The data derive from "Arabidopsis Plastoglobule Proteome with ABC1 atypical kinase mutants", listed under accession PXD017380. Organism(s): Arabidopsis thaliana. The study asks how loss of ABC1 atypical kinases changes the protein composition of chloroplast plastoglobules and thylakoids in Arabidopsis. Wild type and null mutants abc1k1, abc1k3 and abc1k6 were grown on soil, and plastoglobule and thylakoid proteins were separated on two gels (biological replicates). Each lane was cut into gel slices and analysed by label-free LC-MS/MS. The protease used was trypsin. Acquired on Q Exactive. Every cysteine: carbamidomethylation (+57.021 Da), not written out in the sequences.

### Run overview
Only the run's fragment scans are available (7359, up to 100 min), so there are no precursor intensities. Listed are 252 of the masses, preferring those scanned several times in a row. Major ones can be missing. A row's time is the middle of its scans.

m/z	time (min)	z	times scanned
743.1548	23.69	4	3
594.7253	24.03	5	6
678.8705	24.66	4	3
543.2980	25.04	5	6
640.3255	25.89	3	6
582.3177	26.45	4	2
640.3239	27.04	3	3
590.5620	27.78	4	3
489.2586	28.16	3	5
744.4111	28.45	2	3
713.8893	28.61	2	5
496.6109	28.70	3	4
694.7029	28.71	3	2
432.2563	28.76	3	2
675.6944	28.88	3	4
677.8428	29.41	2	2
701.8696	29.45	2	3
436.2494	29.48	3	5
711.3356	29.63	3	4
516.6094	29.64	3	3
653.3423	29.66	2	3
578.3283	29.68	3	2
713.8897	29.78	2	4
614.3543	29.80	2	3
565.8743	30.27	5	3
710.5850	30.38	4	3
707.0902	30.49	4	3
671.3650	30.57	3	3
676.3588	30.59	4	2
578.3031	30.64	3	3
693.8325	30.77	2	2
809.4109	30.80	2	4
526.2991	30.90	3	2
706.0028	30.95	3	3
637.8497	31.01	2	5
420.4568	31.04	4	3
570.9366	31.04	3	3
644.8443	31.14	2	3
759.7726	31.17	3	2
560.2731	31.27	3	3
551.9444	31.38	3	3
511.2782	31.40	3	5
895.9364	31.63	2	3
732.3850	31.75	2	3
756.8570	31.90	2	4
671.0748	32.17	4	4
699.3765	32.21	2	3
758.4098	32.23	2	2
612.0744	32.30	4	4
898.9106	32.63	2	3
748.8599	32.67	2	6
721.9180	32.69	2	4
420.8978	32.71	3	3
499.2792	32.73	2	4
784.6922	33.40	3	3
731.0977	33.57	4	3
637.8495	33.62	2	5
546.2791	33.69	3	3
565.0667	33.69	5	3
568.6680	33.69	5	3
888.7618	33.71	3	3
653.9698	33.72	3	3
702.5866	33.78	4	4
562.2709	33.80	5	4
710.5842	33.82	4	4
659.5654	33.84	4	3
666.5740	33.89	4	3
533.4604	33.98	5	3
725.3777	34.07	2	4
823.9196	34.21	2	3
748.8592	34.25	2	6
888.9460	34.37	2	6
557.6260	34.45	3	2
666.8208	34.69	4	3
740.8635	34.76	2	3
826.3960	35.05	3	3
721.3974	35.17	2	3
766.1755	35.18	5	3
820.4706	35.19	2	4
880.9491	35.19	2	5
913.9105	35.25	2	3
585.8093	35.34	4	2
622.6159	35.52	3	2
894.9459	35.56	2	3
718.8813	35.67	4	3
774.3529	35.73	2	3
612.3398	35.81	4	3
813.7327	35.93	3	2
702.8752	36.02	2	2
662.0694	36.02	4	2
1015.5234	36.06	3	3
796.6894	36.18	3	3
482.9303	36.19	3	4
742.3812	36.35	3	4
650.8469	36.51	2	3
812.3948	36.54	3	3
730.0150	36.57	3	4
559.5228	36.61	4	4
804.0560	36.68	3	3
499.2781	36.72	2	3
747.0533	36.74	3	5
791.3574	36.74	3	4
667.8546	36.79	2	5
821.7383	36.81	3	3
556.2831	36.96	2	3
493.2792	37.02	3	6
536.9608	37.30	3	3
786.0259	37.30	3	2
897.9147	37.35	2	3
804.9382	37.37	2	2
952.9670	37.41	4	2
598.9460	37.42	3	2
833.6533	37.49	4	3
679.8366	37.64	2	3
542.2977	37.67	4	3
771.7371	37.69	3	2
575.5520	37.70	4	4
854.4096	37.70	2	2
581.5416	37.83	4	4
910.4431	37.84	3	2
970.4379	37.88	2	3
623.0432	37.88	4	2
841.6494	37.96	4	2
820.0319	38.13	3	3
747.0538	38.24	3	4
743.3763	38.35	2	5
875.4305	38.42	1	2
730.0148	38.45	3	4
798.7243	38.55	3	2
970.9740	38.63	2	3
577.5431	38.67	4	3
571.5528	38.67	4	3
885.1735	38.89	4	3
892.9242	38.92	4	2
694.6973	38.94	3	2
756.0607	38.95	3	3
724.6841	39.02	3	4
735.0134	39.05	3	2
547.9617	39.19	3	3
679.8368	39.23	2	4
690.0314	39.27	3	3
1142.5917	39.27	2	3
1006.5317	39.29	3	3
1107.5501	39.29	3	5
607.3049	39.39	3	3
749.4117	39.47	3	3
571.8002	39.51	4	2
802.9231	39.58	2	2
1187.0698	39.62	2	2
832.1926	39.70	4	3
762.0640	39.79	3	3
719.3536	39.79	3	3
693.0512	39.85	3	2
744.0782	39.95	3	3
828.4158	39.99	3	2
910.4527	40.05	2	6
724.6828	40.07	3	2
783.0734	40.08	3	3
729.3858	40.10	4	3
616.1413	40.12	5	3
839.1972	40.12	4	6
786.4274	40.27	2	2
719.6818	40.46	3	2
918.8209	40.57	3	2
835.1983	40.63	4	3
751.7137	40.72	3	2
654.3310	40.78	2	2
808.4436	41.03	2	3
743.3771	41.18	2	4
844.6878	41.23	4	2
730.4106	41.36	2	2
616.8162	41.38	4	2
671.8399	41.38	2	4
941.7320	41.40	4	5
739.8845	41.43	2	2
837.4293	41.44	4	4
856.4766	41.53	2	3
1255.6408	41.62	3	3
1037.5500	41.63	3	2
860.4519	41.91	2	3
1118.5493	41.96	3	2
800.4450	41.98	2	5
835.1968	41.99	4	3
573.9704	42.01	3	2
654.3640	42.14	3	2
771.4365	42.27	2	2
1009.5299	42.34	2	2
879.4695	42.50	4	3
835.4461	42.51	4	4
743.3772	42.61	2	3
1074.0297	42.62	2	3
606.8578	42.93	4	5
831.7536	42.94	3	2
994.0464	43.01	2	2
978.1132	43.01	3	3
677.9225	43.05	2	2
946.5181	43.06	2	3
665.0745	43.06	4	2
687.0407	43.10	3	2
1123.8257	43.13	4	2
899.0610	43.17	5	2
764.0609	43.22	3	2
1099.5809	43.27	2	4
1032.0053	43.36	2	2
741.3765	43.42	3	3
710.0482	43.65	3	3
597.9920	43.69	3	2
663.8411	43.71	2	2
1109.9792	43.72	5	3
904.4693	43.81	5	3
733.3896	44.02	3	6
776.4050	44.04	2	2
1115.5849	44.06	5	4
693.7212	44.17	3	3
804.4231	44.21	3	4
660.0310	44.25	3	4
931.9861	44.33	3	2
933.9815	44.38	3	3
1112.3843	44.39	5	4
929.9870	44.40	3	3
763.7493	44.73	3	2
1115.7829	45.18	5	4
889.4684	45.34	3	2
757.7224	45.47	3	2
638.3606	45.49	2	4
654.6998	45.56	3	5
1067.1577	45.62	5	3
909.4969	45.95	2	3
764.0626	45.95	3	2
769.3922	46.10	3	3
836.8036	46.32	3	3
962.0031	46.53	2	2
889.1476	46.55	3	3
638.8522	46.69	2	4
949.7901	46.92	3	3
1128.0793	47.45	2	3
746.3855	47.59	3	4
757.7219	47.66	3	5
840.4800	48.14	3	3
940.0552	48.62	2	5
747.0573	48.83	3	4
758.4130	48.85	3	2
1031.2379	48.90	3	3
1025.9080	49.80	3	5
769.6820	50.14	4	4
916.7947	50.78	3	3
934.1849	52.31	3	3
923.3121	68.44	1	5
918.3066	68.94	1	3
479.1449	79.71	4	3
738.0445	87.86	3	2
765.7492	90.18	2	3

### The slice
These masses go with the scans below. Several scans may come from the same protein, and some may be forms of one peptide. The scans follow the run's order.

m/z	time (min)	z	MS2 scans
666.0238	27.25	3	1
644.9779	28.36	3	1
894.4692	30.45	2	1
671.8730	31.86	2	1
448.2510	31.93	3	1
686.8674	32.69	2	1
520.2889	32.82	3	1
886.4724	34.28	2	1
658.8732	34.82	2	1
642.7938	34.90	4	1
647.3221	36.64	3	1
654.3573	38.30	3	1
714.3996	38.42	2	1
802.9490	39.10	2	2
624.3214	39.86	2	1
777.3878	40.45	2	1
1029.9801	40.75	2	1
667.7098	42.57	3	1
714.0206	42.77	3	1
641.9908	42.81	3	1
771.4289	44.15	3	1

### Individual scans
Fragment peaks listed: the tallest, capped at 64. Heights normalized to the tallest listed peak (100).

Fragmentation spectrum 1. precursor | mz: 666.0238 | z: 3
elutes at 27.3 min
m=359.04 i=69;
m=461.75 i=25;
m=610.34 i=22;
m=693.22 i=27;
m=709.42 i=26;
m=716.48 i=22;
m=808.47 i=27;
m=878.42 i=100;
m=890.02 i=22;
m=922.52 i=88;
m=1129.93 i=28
First choice: VERPQVVNPVTENGGSVSK
P(correct): 60%
Next best: none close
From: Protein CLMP1 (CLMP1, O48802), if the peptide is right
Fragment ions: b(8)²⁺ (461.75), b(5) (610.34), b(7) (808.47), y(9) (878.42), b(8) (922.52)

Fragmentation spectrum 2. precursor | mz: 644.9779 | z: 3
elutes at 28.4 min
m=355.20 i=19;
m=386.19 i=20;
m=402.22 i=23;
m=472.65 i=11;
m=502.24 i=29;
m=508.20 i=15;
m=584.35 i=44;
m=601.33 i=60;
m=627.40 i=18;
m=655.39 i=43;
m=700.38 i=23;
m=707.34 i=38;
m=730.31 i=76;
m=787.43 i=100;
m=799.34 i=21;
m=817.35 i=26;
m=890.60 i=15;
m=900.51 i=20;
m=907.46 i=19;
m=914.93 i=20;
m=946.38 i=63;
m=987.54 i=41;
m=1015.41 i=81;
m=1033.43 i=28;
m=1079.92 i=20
First choice: RNDNTESESLSVVEEPK
P(correct): 99%
Next best: none close
From: Helicase ATP-binding domain-containing protein (C24_LOCUS23628, A0A5S9YAS0)
Fragment ions: y(3)-H2O (355.20), b(3) (386.19), y(4) (502.24), b(9)-H2O²⁺ (508.20), y(5) (601.33), y(6) (700.38), b(13)-H2O²⁺ (707.34), b(6) (730.31), y(7) (787.43), b(7)-H2O (799.34), b(7) (817.35), y(8) (900.51), b(8) (946.38), y(9) (987.54), b(9)-H2O (1015.41), b(9) (1033.43)

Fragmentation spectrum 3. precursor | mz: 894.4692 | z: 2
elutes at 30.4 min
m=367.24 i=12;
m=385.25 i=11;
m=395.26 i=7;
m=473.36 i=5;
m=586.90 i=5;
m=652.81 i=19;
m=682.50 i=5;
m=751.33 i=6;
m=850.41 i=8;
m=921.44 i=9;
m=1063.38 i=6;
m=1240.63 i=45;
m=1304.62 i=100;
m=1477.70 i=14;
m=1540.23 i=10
First choice: VLVTAPTNAAVDNM(ox)VEK
P(correct): 90%
Next best: none close
From: Helicase ATP-binding domain-containing protein (C24_LOCUS23628, A0A5S9YAS0)
Fragment ions: internal LVTA (385.25), b(4)-H2O (395.26), y(12)²⁺ (652.81), y(6) (751.33), y(7) (850.41), y(8) (921.44), y(12)-CH4SO (1240.63), y(12) (1304.62)

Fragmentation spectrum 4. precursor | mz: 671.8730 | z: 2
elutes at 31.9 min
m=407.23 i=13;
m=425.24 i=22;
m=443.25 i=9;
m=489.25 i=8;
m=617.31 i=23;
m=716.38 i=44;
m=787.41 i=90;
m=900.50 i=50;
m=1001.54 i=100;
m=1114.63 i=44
First choice: EVITLAVQQGER
P(correct): 99%
Next best: none close
From: Helicase ATP-binding domain-containing protein (C24_LOCUS23628, A0A5S9YAS0)
Fragment ions: b(4)-H2O (425.24), b(4) (443.25), y(4) (489.25), y(5) (617.31), y(6) (716.38), y(7) (787.41), y(8) (900.50), y(9) (1001.54), y(10) (1114.63)

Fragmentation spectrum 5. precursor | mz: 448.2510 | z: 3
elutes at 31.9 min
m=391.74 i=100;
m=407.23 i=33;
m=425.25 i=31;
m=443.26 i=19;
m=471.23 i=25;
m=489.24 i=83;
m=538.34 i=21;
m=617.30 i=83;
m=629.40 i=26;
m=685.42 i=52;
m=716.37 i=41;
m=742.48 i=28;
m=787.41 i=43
The same neutral mass as scan 4, at another charge and at about the same time. Shared peaks include scan 4's y(4), y(5), y(6) and y(7).
First choice: EVITLAVQQGER
P(correct): 90%
Next best: none close
From: Helicase ATP-binding domain-containing protein (C24_LOCUS23628, A0A5S9YAS0)
Fragment ions: b(4)-H2O (425.25), y(4)-H2O (471.23), y(4) (489.24), y(5) (617.30), y(6) (716.37), y(7) (787.41)

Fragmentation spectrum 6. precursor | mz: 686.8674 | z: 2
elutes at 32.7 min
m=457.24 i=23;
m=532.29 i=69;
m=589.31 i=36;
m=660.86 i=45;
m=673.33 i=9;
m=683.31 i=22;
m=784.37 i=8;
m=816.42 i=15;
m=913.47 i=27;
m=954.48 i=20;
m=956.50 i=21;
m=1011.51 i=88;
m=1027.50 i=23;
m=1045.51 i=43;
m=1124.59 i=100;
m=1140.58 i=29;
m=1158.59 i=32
First choice: unknown

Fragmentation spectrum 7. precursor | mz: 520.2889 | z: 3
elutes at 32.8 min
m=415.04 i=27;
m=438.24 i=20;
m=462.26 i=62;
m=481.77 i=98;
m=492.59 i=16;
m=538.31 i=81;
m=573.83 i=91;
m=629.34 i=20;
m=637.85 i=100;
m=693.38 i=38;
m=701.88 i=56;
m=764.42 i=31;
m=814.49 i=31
First choice: GVQQAISSAAAFRPR
P(correct): 90%
Next best: none close
From: Exocyst complex component SEC8 (SEC8, Q93YU5)
Fragment ions: y(8)²⁺ (438.24), y(9)²⁺ (481.77), y(10)²⁺ (538.31), y(11)²⁺ (573.83), y(5)-NH3 (629.34), y(12)²⁺ (637.85), y(13)-NH3²⁺ (693.38), y(13)²⁺ (701.88)

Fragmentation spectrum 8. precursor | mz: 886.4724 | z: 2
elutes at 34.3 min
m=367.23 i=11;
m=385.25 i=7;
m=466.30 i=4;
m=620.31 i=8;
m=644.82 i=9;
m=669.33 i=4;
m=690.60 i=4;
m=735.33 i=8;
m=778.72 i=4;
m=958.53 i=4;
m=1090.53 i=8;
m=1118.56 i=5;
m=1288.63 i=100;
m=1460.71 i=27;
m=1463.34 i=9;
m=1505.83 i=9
Relative to scan 3, this peptide measures about 15.99 Da lighter. Moved by the same mass, divided by the ion's charge: scan 3's y(6) to 735.33, y(12) to 1288.63, y(12)²⁺ to 644.82.
First choice: VLVTAPTNAAVDNMVEK
P(correct): 90%
Next best: none close
From: Helicase ATP-binding domain-containing protein (C24_LOCUS23628, A0A5S9YAS0)
Fragment ions: internal LVTA (385.25), b(5)-H2O (466.30), y(5) (620.31), y(12)²⁺ (644.82), y(6) (735.33), y(10) (1090.53), y(12) (1288.63), y(14) (1460.71)

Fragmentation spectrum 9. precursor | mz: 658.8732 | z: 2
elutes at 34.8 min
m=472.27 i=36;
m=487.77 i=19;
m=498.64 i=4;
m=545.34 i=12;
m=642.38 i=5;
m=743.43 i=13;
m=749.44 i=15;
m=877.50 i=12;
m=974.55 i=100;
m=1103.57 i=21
First choice: TLQPQGFGLTVR
P(correct): 90%
Next best: none close
From: Ribonuclease E/G-like protein, chloroplastic (RNE, F4IV66)
Fragment ions: y(9)²⁺ (487.77), y(5) (545.34), y(7) (749.44), y(8) (877.50), y(9) (974.55)

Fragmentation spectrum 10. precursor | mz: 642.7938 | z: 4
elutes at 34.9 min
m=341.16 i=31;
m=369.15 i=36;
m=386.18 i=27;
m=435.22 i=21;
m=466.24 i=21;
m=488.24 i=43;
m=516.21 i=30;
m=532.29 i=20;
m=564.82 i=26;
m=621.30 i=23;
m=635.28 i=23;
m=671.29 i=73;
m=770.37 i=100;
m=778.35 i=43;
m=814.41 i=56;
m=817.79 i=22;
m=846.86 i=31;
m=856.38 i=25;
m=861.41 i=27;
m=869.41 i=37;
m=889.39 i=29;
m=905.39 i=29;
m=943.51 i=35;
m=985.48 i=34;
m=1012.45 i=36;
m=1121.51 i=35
First choice: no peptide assigned

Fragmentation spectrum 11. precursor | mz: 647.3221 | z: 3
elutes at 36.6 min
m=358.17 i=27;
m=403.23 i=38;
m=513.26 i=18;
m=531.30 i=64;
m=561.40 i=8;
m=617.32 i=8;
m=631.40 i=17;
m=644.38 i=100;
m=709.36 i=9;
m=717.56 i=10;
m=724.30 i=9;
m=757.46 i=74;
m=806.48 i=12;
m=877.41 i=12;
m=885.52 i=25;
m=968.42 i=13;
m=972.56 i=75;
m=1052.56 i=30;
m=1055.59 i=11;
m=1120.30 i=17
First choice: IDEFTSQM(ox)SQLLQVER
P(correct): 90%
Next best: none close
From: Helicase ATP-binding domain-containing protein (C24_LOCUS23628, A0A5S9YAS0)
Fragment ions: b(3) (358.17), y(3) (403.23), y(4) (531.30), y(5) (644.38), y(12)-H2O²⁺ (709.36), y(6) (757.46), y(7) (885.52), b(8) (968.42), y(8) (972.56), y(9)-CH4SO (1055.59)

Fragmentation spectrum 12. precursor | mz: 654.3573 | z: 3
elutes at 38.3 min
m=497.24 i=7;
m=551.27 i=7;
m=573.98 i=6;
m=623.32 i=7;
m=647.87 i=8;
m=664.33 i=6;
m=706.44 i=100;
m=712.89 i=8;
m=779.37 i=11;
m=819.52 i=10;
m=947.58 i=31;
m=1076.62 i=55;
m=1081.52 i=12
First choice: SAALAADEGVEGAIPALLHR
P(correct): 60%
Next best: none close
From: Ribonuclease E/G-like protein, chloroplastic (RNE, F4IV66), if the peptide is right
Fragment ions: y(6) (706.44), y(7) (819.52), y(9) (947.58), y(10) (1076.62)

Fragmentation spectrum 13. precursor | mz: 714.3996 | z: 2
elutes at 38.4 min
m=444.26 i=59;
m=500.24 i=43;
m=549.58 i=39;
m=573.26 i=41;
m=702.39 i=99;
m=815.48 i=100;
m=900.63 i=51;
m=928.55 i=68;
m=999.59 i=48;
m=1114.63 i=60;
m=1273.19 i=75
First choice: IAEDALLNAIQTR
P(correct): 90%
Next best: none close
From: Uncharacterized protein (AXX17_At4g01550, A0A178V0F5)
Fragment ions: b(5) (500.24), y(6) (702.39), y(7) (815.48), y(8) (928.55), y(9) (999.59), y(10) (1114.63)

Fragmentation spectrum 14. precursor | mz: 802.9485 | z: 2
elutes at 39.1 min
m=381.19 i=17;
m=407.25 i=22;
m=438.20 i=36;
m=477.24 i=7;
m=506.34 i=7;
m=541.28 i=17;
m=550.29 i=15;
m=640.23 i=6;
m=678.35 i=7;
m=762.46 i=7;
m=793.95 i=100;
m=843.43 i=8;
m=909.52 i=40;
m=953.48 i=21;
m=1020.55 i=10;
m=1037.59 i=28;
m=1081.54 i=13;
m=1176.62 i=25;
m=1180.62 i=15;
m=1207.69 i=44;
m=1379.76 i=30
First choice: QPTAGLQFQQVFLK
P(correct): 90%
Next best: none close
From: Stromal processing peptidase, chloroplastic (SPP, Q9FIH8)
Fragment ions: b(5)-NH3 (438.20), y(4) (506.34), y(6) (762.46), parent-H2O²⁺ (793.95), b(8) (843.43), y(7) (909.52), b(9)-H2O (953.48), y(8)-NH3 (1020.55), y(8) (1037.59), b(10)-H2O (1081.54), b(11)-H2O (1180.62), y(10) (1207.69), y(12) (1379.76)

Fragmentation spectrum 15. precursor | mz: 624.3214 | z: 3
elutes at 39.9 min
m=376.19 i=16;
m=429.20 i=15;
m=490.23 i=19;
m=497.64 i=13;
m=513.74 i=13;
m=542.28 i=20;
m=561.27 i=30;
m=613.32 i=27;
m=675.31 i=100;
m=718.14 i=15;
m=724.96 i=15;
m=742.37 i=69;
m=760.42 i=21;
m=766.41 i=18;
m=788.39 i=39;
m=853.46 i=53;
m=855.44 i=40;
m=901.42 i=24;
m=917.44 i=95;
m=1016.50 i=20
First choice: LGELEAELVEINANNDK
P(correct): 99%
Next best: none close
From: V-type proton ATPase subunit a3 (VHA-a3, Q8W4S4)
Fragment ions: y(3) (376.19), internal GELE (429.20), y(4) (490.23), b(5) (542.28), y(5) (561.27), b(6) (613.32), y(6) (675.31), b(7) (742.37), y(7) (788.39), b(8) (855.44), y(8) (917.44), y(9) (1016.50)

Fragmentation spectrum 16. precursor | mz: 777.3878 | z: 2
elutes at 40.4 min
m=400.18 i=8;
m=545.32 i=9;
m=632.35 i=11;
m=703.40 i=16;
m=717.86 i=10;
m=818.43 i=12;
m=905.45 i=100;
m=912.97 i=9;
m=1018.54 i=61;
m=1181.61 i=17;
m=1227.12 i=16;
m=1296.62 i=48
First choice: ASVDYLSDASWLAR
P(correct): 99%
Next best: none close
From: Probable inactive ATP-dependent zinc metalloprotease FTSHI 1, chloroplastic (FTSHI1, O22993)
Fragment ions: y(4) (545.32), y(5) (632.35), y(6) (703.40), y(7) (818.43), y(8) (905.45), y(9) (1018.54), y(10) (1181.61), y(11) (1296.62)

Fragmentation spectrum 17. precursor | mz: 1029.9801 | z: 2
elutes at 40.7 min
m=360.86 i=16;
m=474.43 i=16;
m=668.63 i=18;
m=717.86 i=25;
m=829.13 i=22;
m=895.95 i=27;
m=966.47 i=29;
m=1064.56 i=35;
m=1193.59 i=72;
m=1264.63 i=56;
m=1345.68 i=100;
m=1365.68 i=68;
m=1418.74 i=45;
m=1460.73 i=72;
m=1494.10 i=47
First choice: AMASDFATAEVQGEFSELR
P(correct): 60%
Next best: none close
From: Helicase ATP-binding domain-containing protein (C24_LOCUS23628, A0A5S9YAS0), if the peptide is right
Fragment ions: y(9) (1064.56), y(10) (1193.59), y(11) (1264.63), y(12) (1365.68)

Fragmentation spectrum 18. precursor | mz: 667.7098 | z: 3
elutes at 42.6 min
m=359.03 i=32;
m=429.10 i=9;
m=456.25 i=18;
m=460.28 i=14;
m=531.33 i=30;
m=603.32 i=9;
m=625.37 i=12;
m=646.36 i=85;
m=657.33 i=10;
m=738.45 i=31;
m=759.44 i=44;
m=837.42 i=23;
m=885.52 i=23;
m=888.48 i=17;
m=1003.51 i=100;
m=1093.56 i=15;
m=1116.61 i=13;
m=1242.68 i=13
First choice: VNKPSVIFIDEIDALATR
P(correct): 99%
Next best: none close
From: Probable inactive ATP-dependent zinc metalloprotease FTSHI 1, chloroplastic (FTSHI1, O22993)
Fragment ions: y(4) (460.28), y(5) (531.33), b(6) (625.37), y(6) (646.36), b(7) (738.45), y(7) (759.44), b(8) (885.52), y(8) (888.48), y(9) (1003.51), y(10) (1116.61), b(11) (1242.68)

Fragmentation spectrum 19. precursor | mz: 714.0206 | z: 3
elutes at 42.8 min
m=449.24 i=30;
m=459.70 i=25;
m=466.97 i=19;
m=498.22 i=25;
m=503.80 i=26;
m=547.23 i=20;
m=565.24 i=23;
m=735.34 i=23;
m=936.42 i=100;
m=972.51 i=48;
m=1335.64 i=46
First choice: HADPGSLGGSGLGLDPM(ox)LPYLG
P(correct): 60%
Next best: none close
From: Helicase ATP-binding domain-containing protein (C24_LOCUS23628, A0A5S9YAS0), if the peptide is right
Fragment ions: y(4) (449.24), b(6)-H2O (547.23), b(6) (565.24), b(8) (735.34), b(11) (936.42)

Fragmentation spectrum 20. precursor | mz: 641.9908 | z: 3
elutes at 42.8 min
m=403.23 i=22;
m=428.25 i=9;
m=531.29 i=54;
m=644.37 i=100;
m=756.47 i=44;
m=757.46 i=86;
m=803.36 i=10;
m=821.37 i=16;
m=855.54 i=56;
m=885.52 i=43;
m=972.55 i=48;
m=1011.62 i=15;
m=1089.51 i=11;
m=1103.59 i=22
Compared with scan 11, this peptide measures about 15.99 Da lighter. Recurring here: scan 11's y(3), y(4), y(5), y(6), y(7) and y(8).
First choice: IDEFTSQMSQLLQVER
P(correct): 90%
Next best: none close
From: Helicase ATP-binding domain-containing protein (C24_LOCUS23628, A0A5S9YAS0)
Fragment ions: y(3) (403.23), y(4) (531.29), y(5) (644.37), y(6) (757.46), b(7)-H2O (803.36), b(7) (821.37), y(7) (885.52), y(8) (972.55), y(9) (1103.59)

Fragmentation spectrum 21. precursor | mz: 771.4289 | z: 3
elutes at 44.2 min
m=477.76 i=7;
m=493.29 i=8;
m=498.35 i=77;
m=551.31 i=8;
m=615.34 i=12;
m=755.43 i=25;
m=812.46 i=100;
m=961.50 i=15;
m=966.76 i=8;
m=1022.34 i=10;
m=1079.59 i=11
First choice: EILSNAQVVFATNIGAADPLIR
P(correct): 60%
Next best: none close
From: Helicase ATP-binding domain-containing protein (C24_LOCUS23628, A0A5S9YAS0), if the peptide is right
Fragment ions: y(4) (498.35), y(7) (755.43), y(8) (812.46)

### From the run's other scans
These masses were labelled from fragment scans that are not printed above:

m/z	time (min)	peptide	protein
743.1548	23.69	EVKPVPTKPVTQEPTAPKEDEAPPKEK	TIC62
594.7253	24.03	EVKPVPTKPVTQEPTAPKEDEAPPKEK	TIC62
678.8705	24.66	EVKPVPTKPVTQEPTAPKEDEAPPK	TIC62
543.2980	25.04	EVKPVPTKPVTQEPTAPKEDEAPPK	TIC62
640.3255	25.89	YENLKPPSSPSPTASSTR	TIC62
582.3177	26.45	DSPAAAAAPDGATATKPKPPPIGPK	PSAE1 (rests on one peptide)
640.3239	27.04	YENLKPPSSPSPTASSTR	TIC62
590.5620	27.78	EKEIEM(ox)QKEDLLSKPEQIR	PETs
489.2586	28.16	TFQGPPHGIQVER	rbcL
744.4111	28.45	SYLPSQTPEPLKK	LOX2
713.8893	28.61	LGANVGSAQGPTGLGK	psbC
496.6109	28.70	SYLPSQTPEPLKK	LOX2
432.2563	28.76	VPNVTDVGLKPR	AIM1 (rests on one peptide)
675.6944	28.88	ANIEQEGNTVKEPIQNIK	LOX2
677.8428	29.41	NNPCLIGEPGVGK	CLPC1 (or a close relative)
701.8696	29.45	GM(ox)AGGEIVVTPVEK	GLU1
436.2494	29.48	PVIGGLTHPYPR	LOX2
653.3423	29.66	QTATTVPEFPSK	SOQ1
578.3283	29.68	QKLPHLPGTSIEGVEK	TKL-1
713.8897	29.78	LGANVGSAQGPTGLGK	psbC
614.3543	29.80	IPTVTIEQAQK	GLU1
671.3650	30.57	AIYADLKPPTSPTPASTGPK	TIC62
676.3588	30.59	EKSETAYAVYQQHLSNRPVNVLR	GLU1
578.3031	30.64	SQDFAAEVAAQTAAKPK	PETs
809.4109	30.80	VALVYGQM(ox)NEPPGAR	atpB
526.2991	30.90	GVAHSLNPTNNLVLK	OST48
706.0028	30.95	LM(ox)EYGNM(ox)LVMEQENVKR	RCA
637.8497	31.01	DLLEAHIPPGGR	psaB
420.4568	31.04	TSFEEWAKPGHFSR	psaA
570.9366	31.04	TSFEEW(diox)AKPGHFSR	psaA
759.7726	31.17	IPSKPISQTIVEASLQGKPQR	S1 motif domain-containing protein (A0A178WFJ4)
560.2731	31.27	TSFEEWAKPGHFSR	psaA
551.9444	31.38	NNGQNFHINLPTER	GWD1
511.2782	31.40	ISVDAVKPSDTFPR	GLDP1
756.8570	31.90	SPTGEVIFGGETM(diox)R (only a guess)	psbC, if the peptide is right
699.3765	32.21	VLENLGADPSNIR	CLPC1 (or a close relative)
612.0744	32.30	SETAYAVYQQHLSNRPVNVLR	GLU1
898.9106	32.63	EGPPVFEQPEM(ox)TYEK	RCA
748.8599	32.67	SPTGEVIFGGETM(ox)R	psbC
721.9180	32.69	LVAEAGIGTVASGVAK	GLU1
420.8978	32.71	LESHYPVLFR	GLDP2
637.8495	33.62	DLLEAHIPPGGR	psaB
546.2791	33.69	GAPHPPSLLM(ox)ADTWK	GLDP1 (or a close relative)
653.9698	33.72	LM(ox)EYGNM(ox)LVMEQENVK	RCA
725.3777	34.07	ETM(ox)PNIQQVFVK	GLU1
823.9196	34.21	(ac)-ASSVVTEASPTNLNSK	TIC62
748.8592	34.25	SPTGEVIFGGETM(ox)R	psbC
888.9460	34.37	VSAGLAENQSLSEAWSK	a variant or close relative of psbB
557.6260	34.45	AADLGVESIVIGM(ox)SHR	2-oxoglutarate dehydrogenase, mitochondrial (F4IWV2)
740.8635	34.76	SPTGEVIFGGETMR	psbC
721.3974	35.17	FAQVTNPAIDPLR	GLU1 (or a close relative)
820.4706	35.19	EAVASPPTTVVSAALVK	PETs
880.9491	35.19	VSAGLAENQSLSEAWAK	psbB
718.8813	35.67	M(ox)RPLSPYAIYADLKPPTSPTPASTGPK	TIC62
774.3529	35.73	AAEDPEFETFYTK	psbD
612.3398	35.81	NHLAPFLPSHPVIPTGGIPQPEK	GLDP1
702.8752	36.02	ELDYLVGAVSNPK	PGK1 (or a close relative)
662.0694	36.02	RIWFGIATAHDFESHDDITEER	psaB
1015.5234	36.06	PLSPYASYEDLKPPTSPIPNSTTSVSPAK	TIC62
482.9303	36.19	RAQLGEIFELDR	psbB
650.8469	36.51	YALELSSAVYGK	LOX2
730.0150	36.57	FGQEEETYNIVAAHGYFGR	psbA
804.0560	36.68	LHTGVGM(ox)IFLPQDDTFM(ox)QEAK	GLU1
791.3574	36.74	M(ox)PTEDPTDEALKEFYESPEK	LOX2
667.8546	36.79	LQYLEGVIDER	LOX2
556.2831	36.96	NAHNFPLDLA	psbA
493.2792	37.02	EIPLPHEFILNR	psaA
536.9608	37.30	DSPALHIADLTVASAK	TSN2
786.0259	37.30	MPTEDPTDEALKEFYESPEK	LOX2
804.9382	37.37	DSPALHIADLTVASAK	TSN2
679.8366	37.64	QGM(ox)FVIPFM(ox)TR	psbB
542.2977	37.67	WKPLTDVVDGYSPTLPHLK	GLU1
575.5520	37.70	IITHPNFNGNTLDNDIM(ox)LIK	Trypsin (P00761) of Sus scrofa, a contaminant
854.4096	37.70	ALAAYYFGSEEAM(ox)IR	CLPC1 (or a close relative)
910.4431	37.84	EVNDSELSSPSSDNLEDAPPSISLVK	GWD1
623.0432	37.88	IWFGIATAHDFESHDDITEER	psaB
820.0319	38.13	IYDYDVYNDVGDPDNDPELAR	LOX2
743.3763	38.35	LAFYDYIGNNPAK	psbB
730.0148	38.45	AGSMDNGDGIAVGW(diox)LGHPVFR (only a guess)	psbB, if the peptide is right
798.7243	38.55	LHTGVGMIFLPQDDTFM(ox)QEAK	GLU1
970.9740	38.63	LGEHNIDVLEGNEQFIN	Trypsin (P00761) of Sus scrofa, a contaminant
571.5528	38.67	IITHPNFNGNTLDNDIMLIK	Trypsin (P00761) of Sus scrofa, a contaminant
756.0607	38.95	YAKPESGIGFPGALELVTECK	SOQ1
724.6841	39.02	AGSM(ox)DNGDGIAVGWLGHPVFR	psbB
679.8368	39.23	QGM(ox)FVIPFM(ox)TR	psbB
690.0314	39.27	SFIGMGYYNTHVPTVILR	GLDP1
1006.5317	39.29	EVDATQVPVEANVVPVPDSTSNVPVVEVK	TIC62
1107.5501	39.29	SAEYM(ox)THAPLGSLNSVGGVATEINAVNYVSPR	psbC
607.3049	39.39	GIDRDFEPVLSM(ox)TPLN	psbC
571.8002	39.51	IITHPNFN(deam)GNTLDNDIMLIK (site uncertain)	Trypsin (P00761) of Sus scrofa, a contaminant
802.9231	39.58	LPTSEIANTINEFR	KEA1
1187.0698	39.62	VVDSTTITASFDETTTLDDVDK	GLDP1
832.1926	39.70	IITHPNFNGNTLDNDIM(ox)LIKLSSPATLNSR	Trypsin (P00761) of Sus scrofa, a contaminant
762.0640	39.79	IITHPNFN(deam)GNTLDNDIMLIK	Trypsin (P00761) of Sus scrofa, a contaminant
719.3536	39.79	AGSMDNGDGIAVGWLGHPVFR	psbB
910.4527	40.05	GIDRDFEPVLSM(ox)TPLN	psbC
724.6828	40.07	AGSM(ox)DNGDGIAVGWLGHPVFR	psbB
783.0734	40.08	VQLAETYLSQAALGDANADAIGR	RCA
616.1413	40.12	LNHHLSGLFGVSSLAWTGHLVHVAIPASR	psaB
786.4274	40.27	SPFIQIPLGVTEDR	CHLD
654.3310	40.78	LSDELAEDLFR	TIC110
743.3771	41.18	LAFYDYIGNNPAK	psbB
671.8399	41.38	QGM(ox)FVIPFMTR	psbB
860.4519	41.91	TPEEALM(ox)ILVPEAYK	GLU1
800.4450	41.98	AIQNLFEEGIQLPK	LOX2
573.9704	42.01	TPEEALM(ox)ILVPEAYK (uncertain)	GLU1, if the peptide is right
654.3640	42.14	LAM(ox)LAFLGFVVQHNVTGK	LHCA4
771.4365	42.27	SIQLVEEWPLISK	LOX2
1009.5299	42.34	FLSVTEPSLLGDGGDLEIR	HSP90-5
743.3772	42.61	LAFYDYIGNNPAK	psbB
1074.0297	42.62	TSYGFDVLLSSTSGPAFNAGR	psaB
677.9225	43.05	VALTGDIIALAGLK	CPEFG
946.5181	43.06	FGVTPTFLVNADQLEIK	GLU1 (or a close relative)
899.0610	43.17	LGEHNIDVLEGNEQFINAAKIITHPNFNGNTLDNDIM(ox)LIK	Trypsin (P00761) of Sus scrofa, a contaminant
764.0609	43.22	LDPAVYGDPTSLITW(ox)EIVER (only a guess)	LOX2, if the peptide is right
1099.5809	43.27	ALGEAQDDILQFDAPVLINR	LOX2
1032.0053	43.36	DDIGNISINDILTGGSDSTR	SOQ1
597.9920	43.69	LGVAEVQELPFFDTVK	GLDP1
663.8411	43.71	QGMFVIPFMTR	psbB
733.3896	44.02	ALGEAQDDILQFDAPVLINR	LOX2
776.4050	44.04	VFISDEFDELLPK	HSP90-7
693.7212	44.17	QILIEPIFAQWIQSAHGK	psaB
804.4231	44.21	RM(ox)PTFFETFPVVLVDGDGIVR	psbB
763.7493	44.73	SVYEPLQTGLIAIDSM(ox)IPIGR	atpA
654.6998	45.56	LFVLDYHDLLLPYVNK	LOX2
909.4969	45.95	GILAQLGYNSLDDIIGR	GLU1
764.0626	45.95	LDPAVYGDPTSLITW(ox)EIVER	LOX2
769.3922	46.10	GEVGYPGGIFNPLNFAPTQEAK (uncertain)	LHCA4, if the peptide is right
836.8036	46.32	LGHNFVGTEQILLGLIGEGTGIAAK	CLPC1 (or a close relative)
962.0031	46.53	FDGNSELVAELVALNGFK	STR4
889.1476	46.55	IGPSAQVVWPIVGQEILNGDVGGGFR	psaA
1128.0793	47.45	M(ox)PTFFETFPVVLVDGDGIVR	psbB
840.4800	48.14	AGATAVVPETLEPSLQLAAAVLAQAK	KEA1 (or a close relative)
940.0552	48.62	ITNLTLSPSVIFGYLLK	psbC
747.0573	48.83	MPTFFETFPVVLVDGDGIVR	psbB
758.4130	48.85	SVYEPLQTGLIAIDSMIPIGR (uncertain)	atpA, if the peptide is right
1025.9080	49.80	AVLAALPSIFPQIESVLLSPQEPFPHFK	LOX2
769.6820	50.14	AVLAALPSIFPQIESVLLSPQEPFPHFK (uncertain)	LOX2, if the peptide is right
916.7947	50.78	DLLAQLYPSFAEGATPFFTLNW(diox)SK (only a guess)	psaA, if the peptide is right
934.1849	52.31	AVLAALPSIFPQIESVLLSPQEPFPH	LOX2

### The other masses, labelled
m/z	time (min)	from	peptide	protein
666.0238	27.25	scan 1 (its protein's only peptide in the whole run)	VERPQVVNPVTENGGSVSK (uncertain)	CLMP1, if the peptide is right (rests on one peptide)
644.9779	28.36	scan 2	RNDNTESESLSVVEEPK	Helicase ATP-binding domain-containing protein (A0A5S9YAS0)
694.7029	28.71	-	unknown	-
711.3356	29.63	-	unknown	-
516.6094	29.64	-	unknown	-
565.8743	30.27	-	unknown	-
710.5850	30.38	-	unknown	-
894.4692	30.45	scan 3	VLVTAPTNAAVDNM(ox)VEK	Helicase ATP-binding domain-containing protein (A0A5S9YAS0)
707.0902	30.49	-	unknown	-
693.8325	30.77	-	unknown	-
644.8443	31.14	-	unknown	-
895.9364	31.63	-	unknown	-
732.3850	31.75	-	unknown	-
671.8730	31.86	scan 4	EVITLAVQQGER	Helicase ATP-binding domain-containing protein (A0A5S9YAS0)
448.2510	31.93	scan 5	EVITLAVQQGER	Helicase ATP-binding domain-containing protein (A0A5S9YAS0)
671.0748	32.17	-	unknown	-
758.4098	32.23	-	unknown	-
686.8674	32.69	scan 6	unknown	-
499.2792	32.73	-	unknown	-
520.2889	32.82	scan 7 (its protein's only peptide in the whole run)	GVQQAISSAAAFRPR	SEC8 (rests on one peptide)
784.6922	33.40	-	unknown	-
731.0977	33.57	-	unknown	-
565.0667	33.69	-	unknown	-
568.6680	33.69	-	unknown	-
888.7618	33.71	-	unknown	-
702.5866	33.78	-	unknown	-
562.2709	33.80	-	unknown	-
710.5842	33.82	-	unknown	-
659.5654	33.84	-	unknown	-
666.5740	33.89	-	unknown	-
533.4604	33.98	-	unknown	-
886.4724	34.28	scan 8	VLVTAPTNAAVDNMVEK	Helicase ATP-binding domain-containing protein (A0A5S9YAS0)
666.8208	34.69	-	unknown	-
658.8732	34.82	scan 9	TLQPQGFGLTVR	RNE
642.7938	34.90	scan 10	unknown	-
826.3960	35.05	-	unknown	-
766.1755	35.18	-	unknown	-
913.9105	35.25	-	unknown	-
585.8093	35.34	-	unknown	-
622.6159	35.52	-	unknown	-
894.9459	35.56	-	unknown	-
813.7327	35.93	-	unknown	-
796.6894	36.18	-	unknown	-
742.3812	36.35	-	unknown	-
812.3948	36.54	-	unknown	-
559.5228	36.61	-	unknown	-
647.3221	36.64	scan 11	IDEFTSQM(ox)SQLLQVER	Helicase ATP-binding domain-containing protein (A0A5S9YAS0)
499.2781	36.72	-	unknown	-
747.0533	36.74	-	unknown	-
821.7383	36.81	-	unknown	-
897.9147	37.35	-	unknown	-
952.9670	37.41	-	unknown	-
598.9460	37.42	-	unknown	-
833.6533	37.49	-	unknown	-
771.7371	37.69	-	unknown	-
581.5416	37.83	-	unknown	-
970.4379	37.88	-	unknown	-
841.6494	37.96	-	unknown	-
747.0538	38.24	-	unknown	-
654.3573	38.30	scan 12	SAALAADEGVEGAIPALLHR (uncertain)	RNE, if the peptide is right
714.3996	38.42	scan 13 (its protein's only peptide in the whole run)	IAEDALLNAIQTR	Uncharacterized protein (A0A178V0F5) (rests on one peptide)
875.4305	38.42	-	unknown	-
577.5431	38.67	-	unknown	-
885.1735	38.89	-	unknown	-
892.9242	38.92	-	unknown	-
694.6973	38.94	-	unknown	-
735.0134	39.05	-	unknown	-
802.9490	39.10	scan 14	QPTAGLQFQQVFLK	SPP
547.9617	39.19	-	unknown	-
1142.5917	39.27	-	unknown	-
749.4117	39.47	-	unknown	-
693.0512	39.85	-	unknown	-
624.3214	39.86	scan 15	LGELEAELVEINANNDK	VHA-a3
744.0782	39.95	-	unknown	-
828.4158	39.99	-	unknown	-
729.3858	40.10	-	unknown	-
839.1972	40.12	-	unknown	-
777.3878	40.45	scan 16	ASVDYLSDASWLAR	FTSHI1
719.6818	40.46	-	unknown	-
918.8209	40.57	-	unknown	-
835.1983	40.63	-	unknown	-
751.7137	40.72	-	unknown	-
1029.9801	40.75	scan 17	AMASDFATAEVQGEFSELR (uncertain)	Helicase ATP-binding domain-containing protein (A0A5S9YAS0), if the peptide is right
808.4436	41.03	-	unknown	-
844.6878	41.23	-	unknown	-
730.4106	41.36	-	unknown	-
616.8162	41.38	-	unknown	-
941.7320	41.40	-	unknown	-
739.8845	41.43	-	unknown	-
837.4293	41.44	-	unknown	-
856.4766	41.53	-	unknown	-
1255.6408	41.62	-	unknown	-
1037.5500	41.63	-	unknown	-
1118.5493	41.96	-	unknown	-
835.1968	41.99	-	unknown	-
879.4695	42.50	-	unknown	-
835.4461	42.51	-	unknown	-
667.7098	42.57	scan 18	VNKPSVIFIDEIDALATR	FTSHI1
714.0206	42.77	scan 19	HADPGSLGGSGLGLDPM(ox)LPYLG (uncertain)	Helicase ATP-binding domain-containing protein (A0A5S9YAS0), if the peptide is right
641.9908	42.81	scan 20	IDEFTSQMSQLLQVER	Helicase ATP-binding domain-containing protein (A0A5S9YAS0)
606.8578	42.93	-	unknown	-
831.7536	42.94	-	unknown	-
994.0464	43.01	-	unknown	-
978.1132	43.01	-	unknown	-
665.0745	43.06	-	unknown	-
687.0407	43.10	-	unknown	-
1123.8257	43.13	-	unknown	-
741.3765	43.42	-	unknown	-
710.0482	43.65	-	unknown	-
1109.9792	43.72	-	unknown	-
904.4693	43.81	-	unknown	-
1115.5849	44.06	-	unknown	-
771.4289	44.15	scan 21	EILSNAQVVFATNIGAADPLIR (uncertain)	Helicase ATP-binding domain-containing protein (A0A5S9YAS0), if the peptide is right
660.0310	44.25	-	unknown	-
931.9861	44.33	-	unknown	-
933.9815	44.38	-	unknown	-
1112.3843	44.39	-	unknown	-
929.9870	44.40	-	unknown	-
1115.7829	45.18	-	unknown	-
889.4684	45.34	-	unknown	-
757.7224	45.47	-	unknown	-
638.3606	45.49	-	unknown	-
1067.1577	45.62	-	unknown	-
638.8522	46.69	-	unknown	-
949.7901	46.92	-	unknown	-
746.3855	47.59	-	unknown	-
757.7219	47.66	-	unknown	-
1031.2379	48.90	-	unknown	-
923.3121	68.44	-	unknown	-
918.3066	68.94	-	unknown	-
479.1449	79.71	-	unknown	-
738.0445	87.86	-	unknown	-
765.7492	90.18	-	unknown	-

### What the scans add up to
- Scans 2, 3, 4, 5, 8, 11 and 20: 4 peptides of Helicase ATP-binding domain-containing protein (C24_LOCUS23628, A0A5S9YAS0). These scans cover residues 81-97, 264-279 and 522-550 of its 961 residues. Scans 17, 19 and 21 may belong here too.
- Scans 16 and 18: 2 peptides of Probable inactive ATP-dependent zinc metalloprotease FTSHI 1, chloroplastic (FTSHI1, O22993). These scans cover residues 520-537 and 780-793 of its 946 residues.